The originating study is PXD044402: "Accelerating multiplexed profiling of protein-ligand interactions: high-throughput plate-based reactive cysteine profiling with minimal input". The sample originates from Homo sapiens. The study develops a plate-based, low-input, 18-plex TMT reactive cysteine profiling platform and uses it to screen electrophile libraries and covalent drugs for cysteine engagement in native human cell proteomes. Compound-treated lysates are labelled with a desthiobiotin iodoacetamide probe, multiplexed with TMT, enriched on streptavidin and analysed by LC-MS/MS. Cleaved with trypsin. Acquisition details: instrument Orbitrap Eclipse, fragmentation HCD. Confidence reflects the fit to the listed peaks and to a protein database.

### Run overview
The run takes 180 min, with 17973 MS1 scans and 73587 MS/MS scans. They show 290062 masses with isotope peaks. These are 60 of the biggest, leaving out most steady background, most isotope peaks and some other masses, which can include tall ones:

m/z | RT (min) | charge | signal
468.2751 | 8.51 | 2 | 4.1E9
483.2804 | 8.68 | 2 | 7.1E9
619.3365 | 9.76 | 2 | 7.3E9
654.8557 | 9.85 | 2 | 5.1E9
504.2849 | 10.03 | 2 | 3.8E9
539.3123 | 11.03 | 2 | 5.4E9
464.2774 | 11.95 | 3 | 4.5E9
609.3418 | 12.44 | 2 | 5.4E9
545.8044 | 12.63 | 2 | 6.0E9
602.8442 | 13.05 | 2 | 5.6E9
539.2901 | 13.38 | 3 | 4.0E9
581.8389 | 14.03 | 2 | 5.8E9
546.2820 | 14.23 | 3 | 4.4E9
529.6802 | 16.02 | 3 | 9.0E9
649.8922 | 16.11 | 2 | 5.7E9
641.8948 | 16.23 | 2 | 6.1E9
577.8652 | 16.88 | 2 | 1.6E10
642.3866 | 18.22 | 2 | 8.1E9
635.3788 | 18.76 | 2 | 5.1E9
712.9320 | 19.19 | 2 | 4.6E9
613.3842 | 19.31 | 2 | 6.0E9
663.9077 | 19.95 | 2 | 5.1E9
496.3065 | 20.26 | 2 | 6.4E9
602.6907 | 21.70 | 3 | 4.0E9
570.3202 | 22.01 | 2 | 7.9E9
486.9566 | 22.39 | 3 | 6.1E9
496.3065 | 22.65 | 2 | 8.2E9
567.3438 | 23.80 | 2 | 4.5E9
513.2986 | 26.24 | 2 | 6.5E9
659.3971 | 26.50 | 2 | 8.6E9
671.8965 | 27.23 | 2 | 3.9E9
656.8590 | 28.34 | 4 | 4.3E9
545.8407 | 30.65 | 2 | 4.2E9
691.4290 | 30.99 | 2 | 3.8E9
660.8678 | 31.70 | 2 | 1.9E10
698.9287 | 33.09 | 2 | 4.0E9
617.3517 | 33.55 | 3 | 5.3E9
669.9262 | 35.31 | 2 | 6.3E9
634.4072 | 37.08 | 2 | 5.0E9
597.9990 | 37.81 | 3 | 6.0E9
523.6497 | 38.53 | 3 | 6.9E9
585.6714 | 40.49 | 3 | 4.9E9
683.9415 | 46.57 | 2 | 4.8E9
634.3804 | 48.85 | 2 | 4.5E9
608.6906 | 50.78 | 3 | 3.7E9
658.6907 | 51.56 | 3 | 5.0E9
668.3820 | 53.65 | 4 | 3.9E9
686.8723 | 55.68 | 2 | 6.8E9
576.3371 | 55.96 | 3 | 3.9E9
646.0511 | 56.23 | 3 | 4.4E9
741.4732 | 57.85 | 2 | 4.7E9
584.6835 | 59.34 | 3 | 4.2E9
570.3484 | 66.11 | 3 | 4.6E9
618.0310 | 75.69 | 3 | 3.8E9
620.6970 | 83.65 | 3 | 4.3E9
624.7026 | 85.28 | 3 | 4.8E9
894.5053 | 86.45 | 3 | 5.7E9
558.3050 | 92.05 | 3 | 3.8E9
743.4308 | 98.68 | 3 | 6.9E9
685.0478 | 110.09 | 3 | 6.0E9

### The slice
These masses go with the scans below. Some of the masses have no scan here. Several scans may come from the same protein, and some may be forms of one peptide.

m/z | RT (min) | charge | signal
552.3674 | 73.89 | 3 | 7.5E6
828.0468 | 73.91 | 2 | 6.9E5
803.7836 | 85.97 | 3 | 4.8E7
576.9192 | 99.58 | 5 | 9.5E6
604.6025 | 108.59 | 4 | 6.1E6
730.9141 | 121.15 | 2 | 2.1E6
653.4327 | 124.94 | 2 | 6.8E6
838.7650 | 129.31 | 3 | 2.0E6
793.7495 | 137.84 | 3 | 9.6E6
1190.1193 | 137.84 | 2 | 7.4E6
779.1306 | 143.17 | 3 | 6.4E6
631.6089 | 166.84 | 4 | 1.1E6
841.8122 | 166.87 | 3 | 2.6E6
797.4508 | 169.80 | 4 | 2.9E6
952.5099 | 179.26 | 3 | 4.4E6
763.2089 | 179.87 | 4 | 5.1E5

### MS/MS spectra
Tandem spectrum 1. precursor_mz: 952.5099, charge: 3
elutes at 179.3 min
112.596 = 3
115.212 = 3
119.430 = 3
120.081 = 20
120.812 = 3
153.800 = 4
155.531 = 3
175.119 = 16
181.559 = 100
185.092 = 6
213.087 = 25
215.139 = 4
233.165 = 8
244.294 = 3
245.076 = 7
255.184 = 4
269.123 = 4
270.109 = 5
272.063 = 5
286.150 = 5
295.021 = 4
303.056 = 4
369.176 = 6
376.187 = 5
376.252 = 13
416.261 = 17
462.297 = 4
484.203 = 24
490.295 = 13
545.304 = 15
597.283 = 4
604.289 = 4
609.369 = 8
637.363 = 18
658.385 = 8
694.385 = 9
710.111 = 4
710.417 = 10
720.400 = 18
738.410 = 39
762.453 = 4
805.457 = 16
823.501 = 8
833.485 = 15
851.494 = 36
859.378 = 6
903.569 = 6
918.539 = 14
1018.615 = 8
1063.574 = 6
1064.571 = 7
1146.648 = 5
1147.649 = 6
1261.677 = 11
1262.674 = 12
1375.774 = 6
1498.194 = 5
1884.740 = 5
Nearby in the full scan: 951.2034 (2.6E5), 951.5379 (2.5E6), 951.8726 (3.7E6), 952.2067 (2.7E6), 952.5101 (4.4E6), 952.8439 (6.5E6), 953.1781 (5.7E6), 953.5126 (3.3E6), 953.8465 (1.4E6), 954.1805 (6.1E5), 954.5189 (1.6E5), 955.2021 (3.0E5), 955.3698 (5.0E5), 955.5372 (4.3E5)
Likeliest peptide: (tmtpro)-ANFTLPDVGDFLDEVLFIELQR
How sure: high
Assignments:
imm F	120.081
y1	175.119
int. PD-CO	185.092
int. PD	213.087
int. TL	215.139
int. DE	245.076
y2-NH3	286.150
int. PDVG	369.176
int. DFL	376.187
b1	376.252
y3	416.261
a2	462.297
int. PDVGD	484.203
b2	490.295
y4	545.304
a3	609.369
b3	637.363
y5	658.385
a4	710.417
b4-H2O	720.400
b4	738.410
y6	805.457
a5	823.501
b5-H2O	833.485
b5	851.494
y7	918.539
b7	1063.574
b7 M+1	1064.571
y9	1146.648
y9 M+1	1147.649
y10	1261.677
y10 M+1	1262.674

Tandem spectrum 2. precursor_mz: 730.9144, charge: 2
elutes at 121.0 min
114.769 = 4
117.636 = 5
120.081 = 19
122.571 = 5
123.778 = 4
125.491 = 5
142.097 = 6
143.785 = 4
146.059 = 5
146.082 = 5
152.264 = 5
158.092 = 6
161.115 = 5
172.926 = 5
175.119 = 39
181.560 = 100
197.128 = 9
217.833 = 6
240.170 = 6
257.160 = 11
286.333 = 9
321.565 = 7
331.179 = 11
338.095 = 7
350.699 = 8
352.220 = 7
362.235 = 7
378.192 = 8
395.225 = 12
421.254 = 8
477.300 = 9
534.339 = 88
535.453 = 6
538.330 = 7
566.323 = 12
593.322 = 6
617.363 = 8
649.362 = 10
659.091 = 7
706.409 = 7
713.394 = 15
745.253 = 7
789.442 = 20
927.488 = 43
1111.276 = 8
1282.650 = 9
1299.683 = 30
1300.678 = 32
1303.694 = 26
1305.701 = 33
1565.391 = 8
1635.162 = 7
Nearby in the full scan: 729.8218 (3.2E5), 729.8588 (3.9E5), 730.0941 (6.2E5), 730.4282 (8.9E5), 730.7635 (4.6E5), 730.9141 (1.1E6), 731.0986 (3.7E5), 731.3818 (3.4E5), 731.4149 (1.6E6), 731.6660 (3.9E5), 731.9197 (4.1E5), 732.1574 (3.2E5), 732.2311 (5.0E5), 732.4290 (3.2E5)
Likeliest peptide: (tmtpro)-GGFFVDLFVR
How sure: high
Assignments:
imm F	120.081
y1-NH3	158.092
y1	175.119
y2-NH3	257.160
b1	362.235
y3	421.254
y4	534.339
a3	538.330
b3	566.323
y5	649.362
b4	713.394
b6	927.488

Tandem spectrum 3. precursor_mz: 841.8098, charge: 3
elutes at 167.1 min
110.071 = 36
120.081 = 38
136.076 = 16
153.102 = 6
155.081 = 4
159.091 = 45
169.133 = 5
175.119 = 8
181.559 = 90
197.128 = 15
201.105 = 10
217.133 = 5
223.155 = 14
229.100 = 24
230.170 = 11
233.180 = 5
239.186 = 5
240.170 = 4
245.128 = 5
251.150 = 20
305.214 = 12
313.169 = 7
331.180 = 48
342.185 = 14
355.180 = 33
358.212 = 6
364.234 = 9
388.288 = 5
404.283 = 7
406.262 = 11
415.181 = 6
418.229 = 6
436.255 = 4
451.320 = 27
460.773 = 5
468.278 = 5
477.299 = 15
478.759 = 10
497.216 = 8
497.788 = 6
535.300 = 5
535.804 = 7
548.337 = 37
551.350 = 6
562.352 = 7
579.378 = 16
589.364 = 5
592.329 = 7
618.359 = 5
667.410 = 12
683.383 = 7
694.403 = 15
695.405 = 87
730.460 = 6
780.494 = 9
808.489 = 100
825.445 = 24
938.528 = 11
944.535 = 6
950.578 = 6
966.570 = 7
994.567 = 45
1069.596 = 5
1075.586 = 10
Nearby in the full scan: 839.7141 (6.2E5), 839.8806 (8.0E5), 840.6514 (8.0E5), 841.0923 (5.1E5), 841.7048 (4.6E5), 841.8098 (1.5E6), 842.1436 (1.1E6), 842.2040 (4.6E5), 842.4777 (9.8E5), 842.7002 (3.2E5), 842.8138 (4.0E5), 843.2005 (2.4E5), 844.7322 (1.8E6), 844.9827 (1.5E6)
Likeliest peptide: (tmtpro)-TAAFIWPMLIHIMDQK(tmtpro)
How sure: high
Assignments:
imm H	110.071
imm F	120.081
imm W	159.091
int. PM-CO	201.105
int. IH-CO	223.155
int. PM	229.100
int. IH	251.150
intact tag	305.214
int. PML	342.185
int. MLI	358.212
int. LIH	364.234
b1	406.262
int. WPM	415.181
y1	451.320
b2	477.299
int. HIMD	497.216
b3	548.337
y2-NH3	562.352
y2	579.378
int. PMLIH	592.329
a4	667.410
y3	694.403
b4	695.405
a5	780.494
b5	808.489
y4	825.445
y5	938.528
a6	966.570
b6	994.567
y6	1075.586

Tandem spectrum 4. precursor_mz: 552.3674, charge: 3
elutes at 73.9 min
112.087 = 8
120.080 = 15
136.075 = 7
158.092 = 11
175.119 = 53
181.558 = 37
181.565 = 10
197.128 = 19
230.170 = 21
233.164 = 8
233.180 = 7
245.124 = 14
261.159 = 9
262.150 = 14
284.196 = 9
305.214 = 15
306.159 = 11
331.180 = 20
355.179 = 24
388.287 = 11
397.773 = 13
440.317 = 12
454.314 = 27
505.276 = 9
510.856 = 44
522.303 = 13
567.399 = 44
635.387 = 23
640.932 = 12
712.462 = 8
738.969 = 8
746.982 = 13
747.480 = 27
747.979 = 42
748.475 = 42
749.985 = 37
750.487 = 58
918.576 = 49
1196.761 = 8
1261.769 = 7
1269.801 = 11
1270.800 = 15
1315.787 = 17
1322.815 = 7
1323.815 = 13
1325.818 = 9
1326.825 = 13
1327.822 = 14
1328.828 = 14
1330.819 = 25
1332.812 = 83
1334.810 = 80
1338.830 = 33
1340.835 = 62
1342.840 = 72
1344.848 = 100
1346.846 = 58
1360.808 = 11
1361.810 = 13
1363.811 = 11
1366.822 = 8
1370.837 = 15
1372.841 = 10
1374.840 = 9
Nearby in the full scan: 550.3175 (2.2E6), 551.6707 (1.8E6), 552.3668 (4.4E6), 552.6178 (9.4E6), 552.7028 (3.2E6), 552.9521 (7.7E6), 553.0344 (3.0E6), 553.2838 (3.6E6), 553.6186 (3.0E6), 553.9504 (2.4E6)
Likeliest peptide: (tmtpro)-K(tmtpro)GIILFISR
How sure: high
Assignments:
imm R-NH3	112.087
imm F	120.080
y1-NH3	158.092
y1	175.119
y2-NH3	245.124
y2	262.150
int. GII	284.196
intact tag	305.214
b2++	397.773
b3++	454.314
y4-NH3	505.276
b4++	510.856
y4	522.303
b5++	567.399
y5	635.387
b6++	640.932
y6	748.475
y8	918.576

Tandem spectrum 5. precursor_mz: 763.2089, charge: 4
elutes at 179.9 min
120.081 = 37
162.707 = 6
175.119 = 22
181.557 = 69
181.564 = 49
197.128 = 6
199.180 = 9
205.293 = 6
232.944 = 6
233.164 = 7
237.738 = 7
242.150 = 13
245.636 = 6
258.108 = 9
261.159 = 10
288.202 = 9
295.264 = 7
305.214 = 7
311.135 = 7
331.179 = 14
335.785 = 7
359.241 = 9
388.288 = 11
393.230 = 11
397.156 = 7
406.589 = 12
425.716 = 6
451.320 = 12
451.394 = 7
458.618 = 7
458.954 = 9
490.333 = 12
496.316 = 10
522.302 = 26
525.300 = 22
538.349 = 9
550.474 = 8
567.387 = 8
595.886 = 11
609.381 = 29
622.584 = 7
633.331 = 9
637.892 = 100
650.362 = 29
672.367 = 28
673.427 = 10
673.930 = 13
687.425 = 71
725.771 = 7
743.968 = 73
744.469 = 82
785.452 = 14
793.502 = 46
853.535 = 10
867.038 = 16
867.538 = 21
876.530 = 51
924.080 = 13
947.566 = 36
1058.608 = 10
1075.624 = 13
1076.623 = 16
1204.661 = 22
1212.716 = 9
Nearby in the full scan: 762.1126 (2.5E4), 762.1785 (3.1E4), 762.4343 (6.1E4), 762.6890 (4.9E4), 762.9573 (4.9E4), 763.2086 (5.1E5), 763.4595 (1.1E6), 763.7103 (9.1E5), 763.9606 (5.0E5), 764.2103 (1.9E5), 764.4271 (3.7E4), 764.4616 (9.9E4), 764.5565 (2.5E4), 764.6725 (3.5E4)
Likeliest peptide: (tmtpro)-GYFLK(tmtpro)GVLVFLEQALIQYALR
How sure: high
Assignments:
imm F	120.081
y1	175.119
int. FL-CO	233.164
int. IQ	242.150
int. EQ	258.108
int. FL	261.159
y2	288.202
intact tag	305.214
y3	359.241
int. K(tmtpro)G	490.333
y4	522.302
b2	525.300
b5++	609.381
y5-NH3	633.331
b6++	637.892
y5	650.362
b3	672.367
b7++	687.425
b8++	743.968
b8++ M+1	744.469
b4	785.452
b9++	793.502
b10++	867.038
b10++ M+1	867.538
y7	876.530
y8	947.566
y9-NH3	1058.608
y9	1075.624
y9 M+1	1076.623
y10	1204.661

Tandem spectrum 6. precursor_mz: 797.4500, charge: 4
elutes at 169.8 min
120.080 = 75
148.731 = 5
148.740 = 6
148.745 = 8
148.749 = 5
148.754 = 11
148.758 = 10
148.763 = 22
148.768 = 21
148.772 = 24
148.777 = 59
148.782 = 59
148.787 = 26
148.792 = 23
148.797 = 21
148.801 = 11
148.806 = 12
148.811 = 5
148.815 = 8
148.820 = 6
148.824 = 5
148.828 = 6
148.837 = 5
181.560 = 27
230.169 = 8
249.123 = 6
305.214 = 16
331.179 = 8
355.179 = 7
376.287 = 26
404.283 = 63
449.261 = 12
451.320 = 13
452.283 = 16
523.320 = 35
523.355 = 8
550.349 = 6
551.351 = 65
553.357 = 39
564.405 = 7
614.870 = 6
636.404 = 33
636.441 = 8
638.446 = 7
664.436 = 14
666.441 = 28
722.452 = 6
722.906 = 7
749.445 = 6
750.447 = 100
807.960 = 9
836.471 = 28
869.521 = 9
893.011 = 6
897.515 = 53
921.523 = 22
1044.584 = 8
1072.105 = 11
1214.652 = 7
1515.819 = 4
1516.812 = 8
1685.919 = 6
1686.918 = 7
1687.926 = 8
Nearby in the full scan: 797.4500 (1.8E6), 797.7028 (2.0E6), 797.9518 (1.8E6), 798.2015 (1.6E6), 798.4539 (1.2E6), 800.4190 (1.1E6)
Likeliest peptide: (tmtpro)-FAINFFTSIGLGGLTDELREHLK(tmtpro)
How sure: high
Assignments:
imm F	120.080
intact tag	305.214
y1	451.320
b1	452.283
b2	523.320
y6++	550.349
y2	564.405
y7++	614.870
b3	636.404
a4	722.452
y9++	722.906
b4	750.447
y11++	807.960
y12++	836.471
a5	869.521
y13++	893.011
b5	897.515
y14++	921.523
b6	1044.584
y17++	1072.105
b8-H2O	1214.652

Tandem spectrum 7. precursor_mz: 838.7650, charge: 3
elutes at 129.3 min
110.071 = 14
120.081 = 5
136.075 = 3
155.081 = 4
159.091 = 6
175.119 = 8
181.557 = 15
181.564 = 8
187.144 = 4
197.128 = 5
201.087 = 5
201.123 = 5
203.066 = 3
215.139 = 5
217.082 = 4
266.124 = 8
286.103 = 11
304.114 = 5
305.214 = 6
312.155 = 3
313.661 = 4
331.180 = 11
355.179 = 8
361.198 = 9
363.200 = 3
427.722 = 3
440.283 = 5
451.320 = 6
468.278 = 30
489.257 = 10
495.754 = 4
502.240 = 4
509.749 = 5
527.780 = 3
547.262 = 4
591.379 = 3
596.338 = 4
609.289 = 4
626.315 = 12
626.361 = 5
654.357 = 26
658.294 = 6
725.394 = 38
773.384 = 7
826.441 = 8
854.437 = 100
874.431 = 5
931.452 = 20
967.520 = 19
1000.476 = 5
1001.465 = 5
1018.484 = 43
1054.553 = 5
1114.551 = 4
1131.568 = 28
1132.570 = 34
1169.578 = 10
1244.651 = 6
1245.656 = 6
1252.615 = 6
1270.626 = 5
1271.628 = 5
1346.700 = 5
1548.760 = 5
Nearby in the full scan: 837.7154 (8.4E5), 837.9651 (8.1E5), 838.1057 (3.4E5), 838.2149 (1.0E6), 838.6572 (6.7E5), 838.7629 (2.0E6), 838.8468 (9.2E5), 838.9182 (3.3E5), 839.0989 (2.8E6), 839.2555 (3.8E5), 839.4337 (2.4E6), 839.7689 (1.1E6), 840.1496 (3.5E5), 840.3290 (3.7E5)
Likeliest peptide: (tmtpro)-YWAEISDTIISGTFHQWR
How sure: high
Assignments:
imm H	110.071
imm F	120.081
imm Y	136.075
imm W	159.091
y1	175.119
int. TI-CO	187.144
int. TI-H2O	197.128
int. AE	201.087
int. IS	201.123
int. SD	203.066
int. TI	215.139
int. DT	217.082
int. HQ	266.124
int. SDT-H2O	286.103
int. SDT	304.114
intact tag	305.214
y4++	313.661
y2	361.198
a1	440.283
b1	468.278
y3	489.257
y8++	509.749
y4-NH3	609.289
y4	626.315
a2	626.361
b2	654.357
b3	725.394
y5	773.384
a4	826.441
b4	854.437
y6	874.431
y7	931.452
b5	967.520
y8-H2O	1000.476
y8-NH3	1001.465
y8	1018.484
b6	1054.553
y9-NH3	1114.551
y9	1131.568
y9 M+1	1132.570
b7	1169.578
y10	1244.651
y10 M+1	1245.656
b8-H2O	1252.615
b8	1270.626
b8 M+1	1271.628

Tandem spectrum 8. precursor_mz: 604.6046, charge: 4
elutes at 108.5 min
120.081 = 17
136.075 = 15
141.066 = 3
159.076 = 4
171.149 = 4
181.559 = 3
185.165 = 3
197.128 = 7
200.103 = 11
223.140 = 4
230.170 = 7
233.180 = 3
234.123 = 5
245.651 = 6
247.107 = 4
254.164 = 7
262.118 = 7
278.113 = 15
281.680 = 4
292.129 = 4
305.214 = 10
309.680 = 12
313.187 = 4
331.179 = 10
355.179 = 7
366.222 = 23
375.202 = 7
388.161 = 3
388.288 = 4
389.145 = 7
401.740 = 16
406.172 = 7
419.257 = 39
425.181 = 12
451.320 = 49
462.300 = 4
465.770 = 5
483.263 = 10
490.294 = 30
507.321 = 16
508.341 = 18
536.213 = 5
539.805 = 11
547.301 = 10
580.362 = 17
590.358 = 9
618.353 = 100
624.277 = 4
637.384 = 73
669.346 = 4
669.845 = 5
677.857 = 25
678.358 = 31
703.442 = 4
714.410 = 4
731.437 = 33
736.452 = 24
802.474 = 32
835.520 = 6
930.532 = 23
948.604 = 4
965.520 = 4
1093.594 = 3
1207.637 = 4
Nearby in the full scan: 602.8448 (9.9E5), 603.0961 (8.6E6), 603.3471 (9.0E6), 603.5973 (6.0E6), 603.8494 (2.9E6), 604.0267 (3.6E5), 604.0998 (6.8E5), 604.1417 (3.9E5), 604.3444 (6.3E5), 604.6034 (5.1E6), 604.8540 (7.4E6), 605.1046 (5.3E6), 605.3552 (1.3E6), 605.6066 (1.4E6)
Likeliest peptide: (tmtpro)-NAQLAQYNFILVVGEK(tmtpro)
How sure: high
Assignments:
imm F	120.081
imm Y	136.075
int. AQ	200.103
int. NF-CO	234.123
int. NF	262.118
int. YN	278.113
y2-H2O++	281.680
int. QY	292.129
intact tag	305.214
int. AQL	313.187
int. NFI	375.202
int. QYN	406.172
b1	419.257
int. YNF	425.181
y1	451.320
a2	462.300
b2	490.294
y2	580.362
a3	590.358
b3	618.353
y3	637.384
a4	703.442
b4-NH3	714.410
b4	731.437
y4	736.452
b5	802.474
y5	835.520
b6	930.532
y6	948.604
b7	1093.594
b8	1207.637

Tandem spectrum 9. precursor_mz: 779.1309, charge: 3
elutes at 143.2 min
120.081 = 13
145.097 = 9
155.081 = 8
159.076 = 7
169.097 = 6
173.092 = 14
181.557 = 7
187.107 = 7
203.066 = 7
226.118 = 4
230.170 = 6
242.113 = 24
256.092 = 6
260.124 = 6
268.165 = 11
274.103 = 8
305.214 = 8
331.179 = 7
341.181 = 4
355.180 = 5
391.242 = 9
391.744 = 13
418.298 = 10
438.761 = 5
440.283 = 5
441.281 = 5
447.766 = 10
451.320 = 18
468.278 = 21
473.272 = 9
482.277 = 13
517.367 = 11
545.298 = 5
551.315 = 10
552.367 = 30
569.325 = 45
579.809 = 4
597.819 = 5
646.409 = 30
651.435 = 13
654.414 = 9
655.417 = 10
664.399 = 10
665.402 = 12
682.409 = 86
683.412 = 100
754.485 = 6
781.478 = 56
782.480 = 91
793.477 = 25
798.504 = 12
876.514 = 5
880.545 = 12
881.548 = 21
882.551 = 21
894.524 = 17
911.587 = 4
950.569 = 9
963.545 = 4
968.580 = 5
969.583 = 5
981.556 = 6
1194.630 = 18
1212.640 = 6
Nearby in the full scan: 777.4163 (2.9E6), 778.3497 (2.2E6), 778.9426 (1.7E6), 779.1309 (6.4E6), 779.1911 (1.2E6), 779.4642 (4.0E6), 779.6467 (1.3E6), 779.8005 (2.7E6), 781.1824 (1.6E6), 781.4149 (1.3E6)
Likeliest peptide: (tmtpro)-LVEFTSSGSVLLFVTK(tmtpro)
How sure: high
Assignments:
imm F	120.081
intact tag	305.214
y4-NH3++	391.242
b1	418.298
y1	451.320
b2	517.367
y2	552.367
b3	646.409
y3	651.435
y4-NH3	781.478
b4	793.477
y4	798.504
b5-H2O	876.514
b5	894.524
y5	911.587
b6-H2O	963.545
b6	981.556
b9-H2O	1194.630
b9	1212.640

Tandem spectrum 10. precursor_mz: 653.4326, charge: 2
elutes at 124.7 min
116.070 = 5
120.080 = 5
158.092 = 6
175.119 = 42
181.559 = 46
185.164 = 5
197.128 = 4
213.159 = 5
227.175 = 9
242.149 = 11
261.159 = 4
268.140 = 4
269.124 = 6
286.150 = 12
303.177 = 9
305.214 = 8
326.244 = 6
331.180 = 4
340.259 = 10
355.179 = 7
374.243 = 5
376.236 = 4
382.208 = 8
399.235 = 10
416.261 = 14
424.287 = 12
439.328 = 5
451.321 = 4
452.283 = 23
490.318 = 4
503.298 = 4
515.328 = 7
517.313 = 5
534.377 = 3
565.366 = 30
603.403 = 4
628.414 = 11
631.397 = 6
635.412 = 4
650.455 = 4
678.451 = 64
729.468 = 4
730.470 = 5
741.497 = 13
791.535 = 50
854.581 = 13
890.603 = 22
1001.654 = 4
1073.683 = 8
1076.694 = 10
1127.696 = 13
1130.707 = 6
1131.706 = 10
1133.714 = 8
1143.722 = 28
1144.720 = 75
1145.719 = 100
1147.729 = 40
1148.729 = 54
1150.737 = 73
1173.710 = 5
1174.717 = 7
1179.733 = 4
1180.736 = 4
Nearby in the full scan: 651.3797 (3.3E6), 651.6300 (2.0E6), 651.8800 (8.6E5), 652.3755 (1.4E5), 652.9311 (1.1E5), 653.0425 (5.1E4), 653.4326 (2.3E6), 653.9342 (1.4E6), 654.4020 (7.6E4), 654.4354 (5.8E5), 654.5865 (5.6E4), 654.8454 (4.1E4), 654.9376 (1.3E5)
Likeliest peptide: (tmtpro)-FLLLVLQR
How sure: high
Assignments:
imm F	120.080
y1-NH3	158.092
y1	175.119
y2-NH3	286.150
y2	303.177
intact tag	305.214
int. LLV	326.244
int. LLL	340.259
y3-NH3	399.235
y3	416.261
a1	424.287
int. LLLV	439.328
b1	452.283
y4	515.328
b2	565.366
y5	628.414
a3	650.455
b3	678.451
y6	741.497
b4	791.535
y7	854.581
b5	890.603

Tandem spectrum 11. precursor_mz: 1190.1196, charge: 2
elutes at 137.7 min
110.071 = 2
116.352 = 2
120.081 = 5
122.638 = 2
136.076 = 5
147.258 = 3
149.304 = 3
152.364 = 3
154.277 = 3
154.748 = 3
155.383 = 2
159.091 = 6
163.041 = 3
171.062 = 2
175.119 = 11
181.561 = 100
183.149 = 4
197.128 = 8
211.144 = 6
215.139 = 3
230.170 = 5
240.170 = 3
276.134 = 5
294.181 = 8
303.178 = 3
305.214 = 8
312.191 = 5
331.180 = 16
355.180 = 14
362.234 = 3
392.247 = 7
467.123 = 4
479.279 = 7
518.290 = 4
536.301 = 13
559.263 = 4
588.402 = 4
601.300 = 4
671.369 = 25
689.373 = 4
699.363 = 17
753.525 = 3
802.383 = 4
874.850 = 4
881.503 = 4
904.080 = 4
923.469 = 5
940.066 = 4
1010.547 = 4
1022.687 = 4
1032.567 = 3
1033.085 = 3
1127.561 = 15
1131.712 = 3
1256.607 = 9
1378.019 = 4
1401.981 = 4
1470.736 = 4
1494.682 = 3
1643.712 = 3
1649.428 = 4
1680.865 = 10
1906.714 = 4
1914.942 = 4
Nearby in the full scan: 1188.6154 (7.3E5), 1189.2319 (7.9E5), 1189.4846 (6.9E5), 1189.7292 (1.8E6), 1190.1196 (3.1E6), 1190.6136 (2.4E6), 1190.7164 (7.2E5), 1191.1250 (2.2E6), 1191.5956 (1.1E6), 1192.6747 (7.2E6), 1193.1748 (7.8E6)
Likeliest peptide: (tmtpro)-SSGYPLTIEGFAYLWSGAR
How sure: high
Assignments:
imm F	120.081
imm Y	136.076
imm W	159.091
y1	175.119
int. GFA	276.134
int. PLT-H2O	294.181
y3	303.178
intact tag	305.214
int. PLT	312.191
b1	392.247
b2	479.279
b3-H2O	518.290
b3	536.301
y5-NH3	559.263
a4	671.369
y6	689.373
b4	699.363
y8	923.469
b7	1010.547
y10	1127.561
y11	1256.607
y13	1470.736
y15	1680.865

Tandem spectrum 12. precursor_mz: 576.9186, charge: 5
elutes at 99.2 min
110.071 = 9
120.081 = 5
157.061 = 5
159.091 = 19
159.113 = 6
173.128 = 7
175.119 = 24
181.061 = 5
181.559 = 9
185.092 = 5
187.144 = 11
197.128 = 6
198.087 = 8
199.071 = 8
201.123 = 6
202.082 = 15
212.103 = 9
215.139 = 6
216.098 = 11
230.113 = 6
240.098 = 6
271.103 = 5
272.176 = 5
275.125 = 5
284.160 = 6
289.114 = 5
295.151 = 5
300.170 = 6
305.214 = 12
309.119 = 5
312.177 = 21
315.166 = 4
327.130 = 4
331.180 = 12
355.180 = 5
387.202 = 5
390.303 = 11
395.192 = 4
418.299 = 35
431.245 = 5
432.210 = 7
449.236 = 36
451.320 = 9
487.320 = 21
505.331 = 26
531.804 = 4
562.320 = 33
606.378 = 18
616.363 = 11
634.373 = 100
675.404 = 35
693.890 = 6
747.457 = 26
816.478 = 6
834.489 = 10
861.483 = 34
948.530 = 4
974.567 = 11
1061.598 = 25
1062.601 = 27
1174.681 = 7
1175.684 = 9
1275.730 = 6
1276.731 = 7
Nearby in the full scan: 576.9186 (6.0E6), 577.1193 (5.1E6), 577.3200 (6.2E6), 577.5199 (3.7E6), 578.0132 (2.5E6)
Likeliest peptide: (tmtpro)-LSELSNSQQSVQTLSLWLIHHR
How sure: high
Assignments:
imm H	110.071
imm W	159.091
int. LS-CO	173.128
y1	175.119
int. TL-CO	187.144
int. TL-H2O	197.128
int. SQ-H2O	198.087
int. LS	201.123
int. SN	202.082
int. QT-H2O	212.103
int. TL	215.139
int. SQ	216.098
int. QT	230.113
int. SNS-H2O	271.103
int. LW-CO	272.176
int. HH	275.125
int. SNS	289.114
y2-NH3	295.151
int. LW	300.170
intact tag	305.214
y2	312.177
int. LSN	315.166
int. SLW	387.202
a1	390.303
b1	418.299
y6++	431.245
y3-NH3	432.210
y3	449.236
b2-H2O	487.320
b2	505.331
y4	562.320
a3	606.378
b3-H2O	616.363
b3	634.373
y5	675.404
y11-NH3++	693.890
b4	747.457
b5-H2O	816.478
b5	834.489
y6	861.483
b6	948.530
y7	974.567
y8	1061.598
y8 M+1	1062.601
y9	1174.681
y9 M+1	1175.684
y10	1275.730
y10 M+1	1276.731

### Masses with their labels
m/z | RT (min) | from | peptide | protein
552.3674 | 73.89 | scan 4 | (tmtpro)-K(tmtpro)GIILFISR | MRPS2
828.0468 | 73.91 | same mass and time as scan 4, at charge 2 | (tmtpro)-K(tmtpro)GIILFISR | MRPS2
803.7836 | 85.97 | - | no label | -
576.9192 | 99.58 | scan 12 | (tmtpro)-LSELSNSQQSVQTLSLWLIHHR | RPRD1B (or a close relative)
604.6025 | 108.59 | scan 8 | (tmtpro)-NAQLAQYNFILVVGEK(tmtpro) | TARS1 (or a close relative)
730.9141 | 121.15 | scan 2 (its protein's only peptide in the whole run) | (tmtpro)-GGFFVDLFVR | NAA20 (rests on one peptide)
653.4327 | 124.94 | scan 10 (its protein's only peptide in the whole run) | (tmtpro)-FLLLVLQR | UBR1 (rests on one peptide)
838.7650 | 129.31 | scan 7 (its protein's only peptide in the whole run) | (tmtpro)-YWAEISDTIISGTFHQWR | SIGMAR1 (rests on one peptide)
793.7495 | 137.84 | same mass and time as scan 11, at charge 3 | (tmtpro)-SSGYPLTIEGFAYLWSGAR | HNRNPUL1
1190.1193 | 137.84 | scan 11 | (tmtpro)-SSGYPLTIEGFAYLWSGAR | HNRNPUL1
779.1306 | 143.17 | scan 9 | (tmtpro)-LVEFTSSGSVLLFVTK(tmtpro) | DDX42
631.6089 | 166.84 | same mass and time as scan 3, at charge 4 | (tmtpro)-TAAFIWPMLIHIMDQK(tmtpro) | DDX42
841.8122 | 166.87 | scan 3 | (tmtpro)-TAAFIWPMLIHIMDQK(tmtpro) | DDX42
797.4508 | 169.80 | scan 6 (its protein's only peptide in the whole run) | (tmtpro)-FAINFFTSIGLGGLTDELREHLK(tmtpro) | CWC22 (rests on one peptide)
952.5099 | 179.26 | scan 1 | (tmtpro)-ANFTLPDVGDFLDEVLFIELQR | HNRNPUL1
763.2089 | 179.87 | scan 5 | (tmtpro)-GYFLK(tmtpro)GVLVFLEQALIQYALR | SARS1

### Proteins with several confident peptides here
- Scans 1 and 11: 2 peptides of Heterogeneous nuclear ribonucleoprotein U-like protein 1 (HNRNPUL1, Q9BUJ2). These scans cover residues 229-247 and 563-584 of its 856 residues.
- Scans 3 and 9: 2 peptides of ATP-dependent RNA helicase DDX42 (DDX42, Q86XP3). These scans cover residues 304-319 and 492-507 of its 938 residues.